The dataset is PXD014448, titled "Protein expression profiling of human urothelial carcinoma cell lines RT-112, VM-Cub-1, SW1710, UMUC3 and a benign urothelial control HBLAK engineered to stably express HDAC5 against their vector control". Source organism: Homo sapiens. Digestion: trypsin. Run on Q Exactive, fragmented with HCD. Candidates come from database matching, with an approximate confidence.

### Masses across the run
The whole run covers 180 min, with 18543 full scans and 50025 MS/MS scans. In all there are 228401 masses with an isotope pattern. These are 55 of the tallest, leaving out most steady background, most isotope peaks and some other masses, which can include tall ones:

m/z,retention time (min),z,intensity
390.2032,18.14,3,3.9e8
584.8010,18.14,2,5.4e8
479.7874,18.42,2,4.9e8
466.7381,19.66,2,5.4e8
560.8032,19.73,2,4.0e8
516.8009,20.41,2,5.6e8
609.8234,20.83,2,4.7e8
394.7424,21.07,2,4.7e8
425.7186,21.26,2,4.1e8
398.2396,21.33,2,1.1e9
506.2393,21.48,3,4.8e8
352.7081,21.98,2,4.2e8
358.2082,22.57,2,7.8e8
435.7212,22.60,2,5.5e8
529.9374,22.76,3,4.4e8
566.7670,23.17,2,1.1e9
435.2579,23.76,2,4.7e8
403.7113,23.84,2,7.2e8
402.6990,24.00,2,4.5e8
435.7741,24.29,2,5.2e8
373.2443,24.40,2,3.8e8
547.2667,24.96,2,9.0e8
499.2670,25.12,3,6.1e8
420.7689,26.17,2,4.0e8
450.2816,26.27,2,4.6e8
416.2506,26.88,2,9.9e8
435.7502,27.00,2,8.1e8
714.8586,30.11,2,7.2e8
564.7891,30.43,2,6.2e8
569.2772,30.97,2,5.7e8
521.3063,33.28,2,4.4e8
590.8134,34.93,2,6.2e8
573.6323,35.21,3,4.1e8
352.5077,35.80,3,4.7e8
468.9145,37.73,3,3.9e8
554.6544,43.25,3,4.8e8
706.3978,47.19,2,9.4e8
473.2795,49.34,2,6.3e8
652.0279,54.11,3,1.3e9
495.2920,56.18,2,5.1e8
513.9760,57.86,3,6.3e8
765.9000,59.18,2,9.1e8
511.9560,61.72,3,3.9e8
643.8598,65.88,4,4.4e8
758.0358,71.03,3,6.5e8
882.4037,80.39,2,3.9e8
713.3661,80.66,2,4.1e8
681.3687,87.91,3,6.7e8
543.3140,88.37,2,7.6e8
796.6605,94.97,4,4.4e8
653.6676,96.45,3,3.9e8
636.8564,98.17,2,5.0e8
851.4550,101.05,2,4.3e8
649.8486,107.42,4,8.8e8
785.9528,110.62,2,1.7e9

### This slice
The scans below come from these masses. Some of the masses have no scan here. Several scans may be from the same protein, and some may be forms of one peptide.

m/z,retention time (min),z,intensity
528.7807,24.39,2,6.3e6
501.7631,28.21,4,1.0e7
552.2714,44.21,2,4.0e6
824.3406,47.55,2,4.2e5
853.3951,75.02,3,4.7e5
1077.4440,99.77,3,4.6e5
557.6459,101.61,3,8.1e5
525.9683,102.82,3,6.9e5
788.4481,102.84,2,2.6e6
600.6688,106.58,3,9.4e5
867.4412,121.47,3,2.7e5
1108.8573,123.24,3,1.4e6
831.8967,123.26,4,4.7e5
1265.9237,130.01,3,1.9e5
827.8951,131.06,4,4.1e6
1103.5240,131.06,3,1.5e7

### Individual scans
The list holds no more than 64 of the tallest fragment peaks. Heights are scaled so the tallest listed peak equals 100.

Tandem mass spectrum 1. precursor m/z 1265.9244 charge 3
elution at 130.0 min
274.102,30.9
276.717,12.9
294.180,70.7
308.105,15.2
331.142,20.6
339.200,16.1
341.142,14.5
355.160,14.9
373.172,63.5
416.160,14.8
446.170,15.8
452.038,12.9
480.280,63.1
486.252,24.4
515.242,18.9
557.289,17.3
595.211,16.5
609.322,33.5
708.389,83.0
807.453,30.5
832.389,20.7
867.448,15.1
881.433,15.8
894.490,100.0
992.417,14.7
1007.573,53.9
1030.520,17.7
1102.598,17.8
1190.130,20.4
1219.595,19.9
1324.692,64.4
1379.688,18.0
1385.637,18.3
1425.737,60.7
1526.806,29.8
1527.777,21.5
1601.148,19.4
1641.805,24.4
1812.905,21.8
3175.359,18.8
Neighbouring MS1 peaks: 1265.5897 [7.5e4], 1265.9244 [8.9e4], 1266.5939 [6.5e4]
Assignments: 294.180: y2 +FK, 480.280: y4 +SV, 609.322: y5 +E, 708.389: y6 +V, 807.453: y7 +V, 894.490: y8 +S, 1007.573: y9 +L, 1324.692: y12 +STE, 1425.737: y13 +T, 1641.805: y15 +DT, 274.102: b3 +GSE, 373.172: b4 +V, 486.252: b5 +I, 557.289: b6 +A, 832.389: b9 +AGM[+15.9949], 1030.520: b11 +VV, 355.160: b4-H2O, 867.448: b10-CH4SO, 308.105: int. FC[+57.0215], 331.142: int. C[+57.0215]GL, 446.170: int. C[+57.0215]GLD
What it could be:
1) GSEVIAAGM[+15.9949]VVNDWC[+57.0215]AFC[+57.0215]GLDTTSTELSVVESVFK isolated at M+1 [highly likely, 95%]
Protein: Eukaryotic translation initiation factor 6 (EIF6, P56537)

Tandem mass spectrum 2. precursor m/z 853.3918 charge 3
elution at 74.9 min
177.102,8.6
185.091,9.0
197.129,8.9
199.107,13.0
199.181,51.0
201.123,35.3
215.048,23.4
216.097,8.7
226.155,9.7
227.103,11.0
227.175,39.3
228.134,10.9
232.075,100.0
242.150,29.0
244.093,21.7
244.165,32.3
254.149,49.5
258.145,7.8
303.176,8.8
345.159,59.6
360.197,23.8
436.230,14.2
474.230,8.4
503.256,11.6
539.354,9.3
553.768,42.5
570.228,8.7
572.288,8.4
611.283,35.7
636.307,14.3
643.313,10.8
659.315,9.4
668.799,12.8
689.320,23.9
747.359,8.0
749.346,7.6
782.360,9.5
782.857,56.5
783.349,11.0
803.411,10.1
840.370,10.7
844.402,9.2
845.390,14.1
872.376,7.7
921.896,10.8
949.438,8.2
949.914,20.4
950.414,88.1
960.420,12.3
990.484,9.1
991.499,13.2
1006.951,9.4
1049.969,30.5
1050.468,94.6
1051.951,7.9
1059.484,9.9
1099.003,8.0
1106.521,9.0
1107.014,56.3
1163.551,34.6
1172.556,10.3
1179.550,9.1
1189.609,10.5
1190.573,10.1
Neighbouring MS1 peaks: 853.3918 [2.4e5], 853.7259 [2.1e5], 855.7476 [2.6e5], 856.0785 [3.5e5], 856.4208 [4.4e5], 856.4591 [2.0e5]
Assignments: 303.176: y2 +QR, 360.197: y3 +G, 572.288: y5 +PD, 659.315: y6 +S, 845.390: y7 +W, 960.420: y8 +D, 1059.484: y9 +V, 950.414: b17++
What it could be:
1) LAM[+15.9949]DLPGHADEVYAVDWSPDGQR [more likely than not, 65%]
2) something unlisted [less likely, 35%]
Protein: Notchless protein homolog 1 (NLE1, Q9NVX2), if the peptide is right

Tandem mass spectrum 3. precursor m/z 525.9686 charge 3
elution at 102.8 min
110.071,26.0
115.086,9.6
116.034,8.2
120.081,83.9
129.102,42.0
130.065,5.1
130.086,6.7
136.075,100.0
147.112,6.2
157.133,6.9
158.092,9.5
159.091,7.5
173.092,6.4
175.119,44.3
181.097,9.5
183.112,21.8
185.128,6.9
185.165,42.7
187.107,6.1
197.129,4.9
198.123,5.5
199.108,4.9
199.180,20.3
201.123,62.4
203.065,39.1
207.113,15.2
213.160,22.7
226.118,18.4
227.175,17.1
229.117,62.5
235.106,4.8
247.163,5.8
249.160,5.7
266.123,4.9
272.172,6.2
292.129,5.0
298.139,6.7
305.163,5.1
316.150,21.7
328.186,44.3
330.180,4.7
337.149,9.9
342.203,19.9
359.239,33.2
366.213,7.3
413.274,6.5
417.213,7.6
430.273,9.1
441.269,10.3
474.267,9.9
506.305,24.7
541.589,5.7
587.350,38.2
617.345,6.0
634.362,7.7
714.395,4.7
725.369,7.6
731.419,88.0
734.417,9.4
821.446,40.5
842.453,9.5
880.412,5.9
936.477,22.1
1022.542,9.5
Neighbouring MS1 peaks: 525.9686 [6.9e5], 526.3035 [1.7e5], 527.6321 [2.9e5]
Assignments: 175.119: y1 +R, 506.305: y4 +AIF, 634.362: y5 +Q, 731.419: y6 +P, 366.213: y6++, 1022.542: y8 +YQ, 213.160: b2 +VL, 328.186: b3 +D, 441.269: b4 +I, 158.092: y1-NH3, 305.163: y2-NH3, 617.345: y5-NH3, 714.395: y6-NH3, 842.453: y7-NH3, 185.165: a2, 413.274: a4, 157.133: int. AI-CO, 185.128: int. AI, 198.123: int. QP-CO, 199.180: int. II-CO, 201.123: int. LD-CO, 226.118: int. QP, 227.175: int. II, 229.117: int. LD, 292.129: int. YQ, 342.203: int. LDI, 120.081: imm F, 136.075: imm Y
What it could be:
1) VLDIIYQPQAIFR [almost certain, 99%]
Protein: Notchless protein homolog 1 (NLE1, Q9NVX2)

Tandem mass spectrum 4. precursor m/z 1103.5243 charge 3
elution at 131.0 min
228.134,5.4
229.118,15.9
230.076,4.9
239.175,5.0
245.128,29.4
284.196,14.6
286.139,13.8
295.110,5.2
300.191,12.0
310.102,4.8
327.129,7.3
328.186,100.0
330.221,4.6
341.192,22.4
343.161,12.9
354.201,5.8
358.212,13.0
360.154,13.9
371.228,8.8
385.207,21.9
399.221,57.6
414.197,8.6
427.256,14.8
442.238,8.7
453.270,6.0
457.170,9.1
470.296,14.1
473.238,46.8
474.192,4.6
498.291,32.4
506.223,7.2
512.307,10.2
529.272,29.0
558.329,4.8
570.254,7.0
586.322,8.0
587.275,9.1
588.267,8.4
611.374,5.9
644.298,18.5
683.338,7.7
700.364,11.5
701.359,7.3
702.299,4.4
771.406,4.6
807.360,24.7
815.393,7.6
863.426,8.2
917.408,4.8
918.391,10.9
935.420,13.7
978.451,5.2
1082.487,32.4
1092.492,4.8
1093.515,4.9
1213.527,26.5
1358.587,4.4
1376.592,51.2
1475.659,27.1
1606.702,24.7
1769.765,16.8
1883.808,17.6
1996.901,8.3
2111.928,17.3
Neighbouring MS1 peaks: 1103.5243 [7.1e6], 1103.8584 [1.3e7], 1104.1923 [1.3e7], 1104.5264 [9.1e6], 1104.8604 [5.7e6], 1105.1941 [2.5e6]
Assignments: 341.192: y3 +HGK, 442.238: y4 +T, 529.272: y5 +S, 644.298: y6 +D, 807.360: y7 +Y, 935.420: y8 +Q, 1082.487: y9 +F, 1213.527: y10 +M, 1376.592: y11 +Y, 1475.659: y12 +V, 1606.702: y13 +M, 1769.765: y14 +Y, 1883.808: y15 +N, 1996.901: y16 +L, 2111.928: y17 +D, 328.186: b3 +VDI, 427.256: b4 +V, 498.291: b5 +A, 611.374: b6 +I, 917.408: y8-H2O, 918.391: y8-NH3, 1358.587: y11-H2O, 300.191: a3, 470.296: a5, 228.134: int. IN, 229.118: int. DI, 230.076: int. ND, 245.128: int. PF, 284.196: int. IVA, 295.110: int. YM, 327.129: int. NDP, 343.161: int. IND, 358.212: int. PFI, 360.154: int. DPF, 399.221: int. DIVA, 414.197: int. AIND, 473.238: int. DPFI, 506.223: int. DLNY, 586.322: int. PFIDL, 700.364: int. PFIDLN
What it could be:
1) VDIVAINDPFIDLNYMVYMFQYDSTHGK [almost certain, 99%]
Protein: Glyceraldehyde-3-phosphate dehydrogenase (GAPDH, P04406)

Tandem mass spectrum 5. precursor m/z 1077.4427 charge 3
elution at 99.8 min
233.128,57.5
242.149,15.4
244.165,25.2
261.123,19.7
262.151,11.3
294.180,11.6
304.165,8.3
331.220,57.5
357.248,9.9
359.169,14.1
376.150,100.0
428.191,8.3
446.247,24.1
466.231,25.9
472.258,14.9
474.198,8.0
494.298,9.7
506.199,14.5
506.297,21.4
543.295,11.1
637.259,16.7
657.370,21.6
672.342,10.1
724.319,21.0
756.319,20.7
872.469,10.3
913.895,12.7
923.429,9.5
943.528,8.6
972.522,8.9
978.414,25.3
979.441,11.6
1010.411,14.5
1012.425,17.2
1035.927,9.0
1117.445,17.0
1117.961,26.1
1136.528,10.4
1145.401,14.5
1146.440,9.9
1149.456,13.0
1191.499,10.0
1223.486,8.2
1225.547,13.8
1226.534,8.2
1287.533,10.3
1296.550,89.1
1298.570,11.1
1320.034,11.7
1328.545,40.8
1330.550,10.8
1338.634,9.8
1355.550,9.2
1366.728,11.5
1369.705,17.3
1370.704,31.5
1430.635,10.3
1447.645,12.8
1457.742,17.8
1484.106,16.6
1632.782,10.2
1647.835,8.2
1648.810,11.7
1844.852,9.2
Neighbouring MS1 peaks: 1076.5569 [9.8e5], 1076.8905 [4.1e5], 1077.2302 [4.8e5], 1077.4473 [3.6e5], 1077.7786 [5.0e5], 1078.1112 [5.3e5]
Assignments: 331.220: y2 +RR, 446.247: y3 +D, 428.191: y6++ +M[+15.9949]FD, 756.319: y12++, 1010.411: y16++, 1149.456: y18++ +YD, 1328.545: y21++ +PNF, 1447.645: y12-CH4SO, 724.319: y12-CH4SO++, 978.414: y16-CH4SO++, 1320.034: y21-NH3++
What it could be:
1) AQPYDPNFYDETYDYGGFTMM[+15.9949]FDDRR [more likely than not, 70%]
2) AQPYDPNFYDETYDYGGFTM[+15.9949]MFDDRR [less likely, 20%]
Localization is not certain.
Protein: Heterogeneous nuclear ribonucleoprotein K (HNRNPK, P61978)
Probable second peptide in the scan: KYTLPPGVDPTQVSSSLSPEGTLTVEAPMPK (3+, m/z 1076.22): 244.165: y2, 472.258: y4, 506.297: b4, 543.295: y5, 672.342: y6, 1369.705: y13

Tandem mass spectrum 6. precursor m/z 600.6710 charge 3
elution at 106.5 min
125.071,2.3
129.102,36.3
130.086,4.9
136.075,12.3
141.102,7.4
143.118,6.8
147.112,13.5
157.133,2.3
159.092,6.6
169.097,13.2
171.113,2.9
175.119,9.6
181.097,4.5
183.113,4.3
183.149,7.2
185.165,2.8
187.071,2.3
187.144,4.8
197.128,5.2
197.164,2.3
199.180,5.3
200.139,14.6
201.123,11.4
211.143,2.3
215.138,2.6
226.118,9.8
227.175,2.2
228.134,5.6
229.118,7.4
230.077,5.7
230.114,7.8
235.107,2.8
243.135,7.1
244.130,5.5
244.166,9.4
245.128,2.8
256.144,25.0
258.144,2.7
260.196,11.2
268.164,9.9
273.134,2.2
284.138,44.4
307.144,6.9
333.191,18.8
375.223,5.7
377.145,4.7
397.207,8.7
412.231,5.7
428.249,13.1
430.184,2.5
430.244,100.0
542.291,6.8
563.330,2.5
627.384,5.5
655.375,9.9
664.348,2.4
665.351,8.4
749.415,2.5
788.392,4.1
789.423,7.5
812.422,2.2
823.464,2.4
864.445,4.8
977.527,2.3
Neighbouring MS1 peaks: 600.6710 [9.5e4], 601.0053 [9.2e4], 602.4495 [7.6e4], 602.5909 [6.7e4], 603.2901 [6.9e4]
Assignments: 260.196: y2 +KL, 375.223: y3 +D, 749.415: y6 +NFL, 864.445: y7 +D, 977.527: y8 +L, 228.134: b2 +[+57.0215]-GL, 542.291: b5 +KEG, 655.375: b6 +I, 823.464: b8 +PA, 200.139: a2, 627.384: a6
What it could be:
1) [+57.0215]-GLKEGIPALDNFLDKL [less likely, 35%]
2) something unlisted [more likely than not, 65%]
Protein: Elongation factor 2 (EEF2, P13639), if the peptide is right

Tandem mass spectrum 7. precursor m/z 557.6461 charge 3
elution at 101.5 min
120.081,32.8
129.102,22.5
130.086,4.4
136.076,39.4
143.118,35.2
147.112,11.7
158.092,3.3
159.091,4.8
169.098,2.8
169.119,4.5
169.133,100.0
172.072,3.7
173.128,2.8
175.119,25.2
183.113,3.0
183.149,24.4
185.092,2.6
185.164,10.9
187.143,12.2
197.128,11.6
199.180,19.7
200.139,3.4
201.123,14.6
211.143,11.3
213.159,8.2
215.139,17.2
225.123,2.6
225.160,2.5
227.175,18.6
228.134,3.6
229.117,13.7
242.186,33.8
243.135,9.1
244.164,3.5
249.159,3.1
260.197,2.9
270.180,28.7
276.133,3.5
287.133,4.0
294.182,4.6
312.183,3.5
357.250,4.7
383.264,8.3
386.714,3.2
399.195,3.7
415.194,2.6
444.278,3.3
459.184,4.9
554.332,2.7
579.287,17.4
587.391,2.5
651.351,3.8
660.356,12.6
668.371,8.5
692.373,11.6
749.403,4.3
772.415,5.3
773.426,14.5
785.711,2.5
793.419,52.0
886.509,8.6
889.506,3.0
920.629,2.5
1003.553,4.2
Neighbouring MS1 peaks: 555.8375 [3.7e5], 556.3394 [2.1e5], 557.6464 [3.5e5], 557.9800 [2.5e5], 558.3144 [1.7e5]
Assignments: 175.119: y1 +R, 579.287: y4 +FQE, 692.373: y5 +I, 793.419: y6 +T, 1003.553: y8 +PI, 270.180: b2 +[+57.0215]-LV, 383.264: b3 +I, 554.332: b5 +NG, 668.371: b6 +N, 158.092: y1-NH3, 287.133: y2-NH3, 415.194: y3-NH3, 651.351: b6-NH3, 143.118: a1, 242.186: a2, 399.195: int. INGN, 120.081: imm F
What it could be:
1) [+57.0215]-LVINGNPITIFQER [more likely than not, 65%]
2) something unlisted [less likely, 35%]
Protein: Glyceraldehyde-3-phosphate dehydrogenase (GAPDH, P04406), if the peptide is right

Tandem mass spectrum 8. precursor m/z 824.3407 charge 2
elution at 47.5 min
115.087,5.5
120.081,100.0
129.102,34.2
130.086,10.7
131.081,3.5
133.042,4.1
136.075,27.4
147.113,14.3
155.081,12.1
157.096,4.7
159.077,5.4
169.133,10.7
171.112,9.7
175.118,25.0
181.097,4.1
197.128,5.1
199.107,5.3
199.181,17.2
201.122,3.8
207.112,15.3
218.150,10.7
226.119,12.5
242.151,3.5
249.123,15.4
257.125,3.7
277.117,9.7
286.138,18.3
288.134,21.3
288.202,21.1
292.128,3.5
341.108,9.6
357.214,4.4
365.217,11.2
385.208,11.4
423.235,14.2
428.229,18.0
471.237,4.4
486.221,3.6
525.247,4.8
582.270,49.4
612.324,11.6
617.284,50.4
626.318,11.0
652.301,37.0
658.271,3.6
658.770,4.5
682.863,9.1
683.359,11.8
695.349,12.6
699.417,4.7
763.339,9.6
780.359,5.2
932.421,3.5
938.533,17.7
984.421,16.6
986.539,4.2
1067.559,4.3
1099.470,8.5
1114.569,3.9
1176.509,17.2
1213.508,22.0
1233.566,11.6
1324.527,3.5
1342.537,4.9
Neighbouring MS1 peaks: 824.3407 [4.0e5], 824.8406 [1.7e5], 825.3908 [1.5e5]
Assignments: 147.113: y1 +K, 218.150: y2 +A, 365.217: y3 +F, 525.247: y4 +C[+57.0215], 582.270: y5 +G, 695.349: y6 +I, 984.421: y8 +C[+57.0215]E, 1099.470: y9 +N[+0.9840], 1213.508: y10 +N, 1342.537: y11 +E, 159.077: b2 +AS, 129.102: y1-H2O, 130.086: y1-NH3, 201.122: y2-NH3, 1324.527: y11-H2O, 288.134: b3-H2O, 131.081: a2, 120.081: imm F, 133.042: imm C(cam)
What it could be:
1) ASFENN[+0.9840]C[+57.0215]EIGC[+57.0215]FAK [highly likely, 90%]
2) ASFEN[+0.9840]NC[+57.0215]EIGC[+57.0215]FAK [less likely, 10%]
Localization is not certain.
Protein: Eukaryotic translation initiation factor 6 (EIF6, P56537)

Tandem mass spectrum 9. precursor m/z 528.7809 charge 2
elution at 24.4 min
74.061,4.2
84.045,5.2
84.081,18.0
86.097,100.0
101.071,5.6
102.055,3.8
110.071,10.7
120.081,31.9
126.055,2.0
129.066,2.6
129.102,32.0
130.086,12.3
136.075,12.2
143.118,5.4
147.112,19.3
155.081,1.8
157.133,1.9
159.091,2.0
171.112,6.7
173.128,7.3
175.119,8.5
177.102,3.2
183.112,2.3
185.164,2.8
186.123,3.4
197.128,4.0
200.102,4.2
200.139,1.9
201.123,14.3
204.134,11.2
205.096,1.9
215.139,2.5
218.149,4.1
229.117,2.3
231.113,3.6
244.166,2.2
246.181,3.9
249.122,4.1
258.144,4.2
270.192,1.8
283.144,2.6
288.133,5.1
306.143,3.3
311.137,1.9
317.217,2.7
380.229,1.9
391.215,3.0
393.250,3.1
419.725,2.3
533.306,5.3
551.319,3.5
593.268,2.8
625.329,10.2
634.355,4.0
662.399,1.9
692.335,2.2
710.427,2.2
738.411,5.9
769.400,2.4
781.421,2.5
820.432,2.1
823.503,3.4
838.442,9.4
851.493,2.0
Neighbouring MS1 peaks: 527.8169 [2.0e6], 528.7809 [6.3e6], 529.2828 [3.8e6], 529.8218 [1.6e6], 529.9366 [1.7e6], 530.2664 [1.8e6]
Assignments: 147.112: y1 +K, 246.181: y2 +V, 393.250: y3 +F, 551.319: y5 +SA, 171.112: b1 +[+57.0215]-L, 593.268: b5, 129.102: y1-H2O, 130.086: y1-NH3, 533.306: y5-H2O, 143.118: a1, 200.139: a2, 177.102: int. GF-CO, 205.096: int. GF, 288.133: int. SAF-H2O, 306.143: int. SAF, 84.081: imm K-NH3, 86.097: imm L/I, 120.081: imm F
What it could be:
1) [+57.0215]-LGFMSAFVK [about even, 60%]
2) LGFM[+57.0215]SAFVK [less likely, 10%]
3) something unlisted [less likely, 30%]
Localization is not certain.
Protein: Dihydrolipoyllysine-residue succinyltransferase component of 2-oxoglutarate dehydrogenase complex, mitochondrial (DLST, P36957), if the peptide is right

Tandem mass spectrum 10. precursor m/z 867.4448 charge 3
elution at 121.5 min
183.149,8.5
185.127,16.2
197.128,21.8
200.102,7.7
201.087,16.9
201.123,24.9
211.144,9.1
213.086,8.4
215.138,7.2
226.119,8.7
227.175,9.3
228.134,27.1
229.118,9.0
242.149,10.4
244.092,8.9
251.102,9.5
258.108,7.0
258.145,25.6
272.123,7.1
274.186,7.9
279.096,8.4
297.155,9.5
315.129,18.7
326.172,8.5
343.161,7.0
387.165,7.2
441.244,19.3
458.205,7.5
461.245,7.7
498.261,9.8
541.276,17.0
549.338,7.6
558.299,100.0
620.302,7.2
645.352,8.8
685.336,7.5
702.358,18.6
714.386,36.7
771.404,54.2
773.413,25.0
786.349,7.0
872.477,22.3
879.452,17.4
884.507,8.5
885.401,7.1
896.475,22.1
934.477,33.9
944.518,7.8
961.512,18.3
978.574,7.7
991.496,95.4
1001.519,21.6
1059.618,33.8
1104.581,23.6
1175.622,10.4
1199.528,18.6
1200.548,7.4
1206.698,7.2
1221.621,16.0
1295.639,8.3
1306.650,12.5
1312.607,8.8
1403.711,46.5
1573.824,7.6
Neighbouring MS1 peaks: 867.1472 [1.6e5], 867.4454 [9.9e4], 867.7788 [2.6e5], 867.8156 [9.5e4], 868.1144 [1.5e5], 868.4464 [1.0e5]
Assignments: 461.245: y5, 558.299: y6 +P, 714.386: y8 +GV, 771.404: y9 +G, 934.477: y10 +Y, 991.496: y11 +G, 1104.581: y12 +L, 1175.622: y13 +A, 201.087: b2 +AE, 272.123: b3 +A, 458.205: b4 +W, 786.349: b8, 885.401: b9 +V, 1199.528: b12 +AQD, 1312.607: b13 +L, 541.276: y6-NH3, 185.127: int. LA, 197.128: int. VP, 200.102: int. AQ, 201.123: int. DL-CO, 226.119: int. PGA, 227.175: int. LL, 229.118: int. DL, 242.149: int. AAV, 244.092: int. QD, 258.108: int. EGA, 297.155: int. PGAA, 315.129: int. AQD, 387.165: int. EAW
What it could be:
1) AEAWEGAAVAQDLLALGYGGVPGAASR [almost certain, 99%]
Protein: Protein FAM98C (FAM98C, Q17RN3)

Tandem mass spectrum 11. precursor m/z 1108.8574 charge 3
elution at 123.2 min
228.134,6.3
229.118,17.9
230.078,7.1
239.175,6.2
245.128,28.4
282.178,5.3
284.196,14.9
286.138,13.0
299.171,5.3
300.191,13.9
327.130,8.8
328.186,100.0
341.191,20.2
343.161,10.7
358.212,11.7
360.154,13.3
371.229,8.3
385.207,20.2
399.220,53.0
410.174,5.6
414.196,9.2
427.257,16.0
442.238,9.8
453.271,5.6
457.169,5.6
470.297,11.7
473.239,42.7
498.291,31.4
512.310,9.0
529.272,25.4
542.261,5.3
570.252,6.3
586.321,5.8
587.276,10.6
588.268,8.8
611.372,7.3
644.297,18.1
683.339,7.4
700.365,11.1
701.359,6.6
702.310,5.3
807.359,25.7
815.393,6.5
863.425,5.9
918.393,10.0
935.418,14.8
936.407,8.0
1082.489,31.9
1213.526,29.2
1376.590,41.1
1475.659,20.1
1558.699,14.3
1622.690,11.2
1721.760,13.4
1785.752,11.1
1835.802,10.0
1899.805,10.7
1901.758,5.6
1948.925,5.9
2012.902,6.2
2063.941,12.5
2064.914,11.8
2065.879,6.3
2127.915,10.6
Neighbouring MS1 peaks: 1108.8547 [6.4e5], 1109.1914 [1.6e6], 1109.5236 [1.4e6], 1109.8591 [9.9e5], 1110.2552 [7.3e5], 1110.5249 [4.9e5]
Against scan 4, this peptide measures about 16.00 Da heavier. Recurring here: that scan's y5, y6, y7, y8, y9, y10, y11 and y12. Moved by the same mass: that scan's y13 to 1622.690, y14 to 1785.752, y15 to 1899.805, y16 to 2012.902, y17 to 2127.915.
Assignments: 341.191: y3 +HGK, 442.238: y4 +T, 529.272: y5 +S, 644.297: y6 +D, 807.359: y7 +Y, 935.418: y8 +Q, 1082.489: y9 +F, 1213.526: y10 +M, 1376.590: y11 +Y, 1475.659: y12 +V, 1622.690: y13 +M[+15.9949], 1785.752: y14 +Y, 1899.805: y15 +N, 2012.902: y16 +L, 2127.915: y17 +D, 328.186: b3 +VDI, 427.257: b4 +V, 498.291: b5 +A, 611.372: b6 +I, 918.393: y8-NH3, 1558.699: y13-CH4SO, 1721.760: y14-CH4SO, 1835.802: y15-CH4SO, 300.191: a3, 470.297: a5, 228.134: int. IN, 229.118: int. DI, 230.078: int. ND, 245.128: int. PF, 284.196: int. IVA, 299.171: int. AIN, 327.130: int. NDP, 343.161: int. IND, 358.212: int. PFI, 360.154: int. DPF, 399.220: int. DIVA, 410.174: int. YM[+15.9949]V, 414.196: int. AIND, 473.239: int. DPFI, 586.321: int. PFIDL, 700.365: int. PFIDLN
What it could be:
1) VDIVAINDPFIDLNYM[+15.9949]VYMFQYDSTHGK [almost certain, 99%]
Protein: Glyceraldehyde-3-phosphate dehydrogenase (GAPDH, P04406)

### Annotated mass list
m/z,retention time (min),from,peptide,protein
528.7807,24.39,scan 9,[+57.0215]-LGFMSAFVK (uncertain),"DLST, if the peptide is right"
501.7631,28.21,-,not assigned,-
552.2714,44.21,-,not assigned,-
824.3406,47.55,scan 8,ASFENN[+0.9840]C[+57.0215]EIGC[+57.0215]FAK (site uncertain),EIF6
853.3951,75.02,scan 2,LAM[+15.9949]DLPGHADEVYAVDWSPDGQR (uncertain),"NLE1, if the peptide is right"
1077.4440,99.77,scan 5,AQPYDPNFYDETYDYGGFTMM[+15.9949]FDDRR (site uncertain),HNRNPK
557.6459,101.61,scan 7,[+57.0215]-LVINGNPITIFQER (uncertain),"GAPDH, if the peptide is right"
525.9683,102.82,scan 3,VLDIIYQPQAIFR,NLE1
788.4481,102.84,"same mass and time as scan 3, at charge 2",VLDIIYQPQAIFR,NLE1
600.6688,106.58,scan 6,[+57.0215]-GLKEGIPALDNFLDKL (only a guess),"EEF2, if the peptide is right"
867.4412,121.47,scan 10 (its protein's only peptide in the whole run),AEAWEGAAVAQDLLALGYGGVPGAASR,FAM98C (rests on one peptide)
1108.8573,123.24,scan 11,VDIVAINDPFIDLNYM[+15.9949]VYMFQYDSTHGK,GAPDH
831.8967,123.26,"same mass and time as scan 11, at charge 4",VDIVAINDPFIDLNYM[+15.9949]VYMFQYDSTHGK,GAPDH
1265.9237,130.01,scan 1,GSEVIAAGM[+15.9949]VVNDWC[+57.0215]AFC[+57.0215]GLDTTSTELSVVESVFK isolated at M+1,EIF6
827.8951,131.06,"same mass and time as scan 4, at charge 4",VDIVAINDPFIDLNYMVYMFQYDSTHGK,GAPDH
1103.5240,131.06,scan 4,VDIVAINDPFIDLNYMVYMFQYDSTHGK,GAPDH

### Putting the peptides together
- Scans 1 and 8: 2 peptides of Eukaryotic translation initiation factor 6 (EIF6, P56537). These scans cover residues 5-18 and 189-223 of its 245 residues.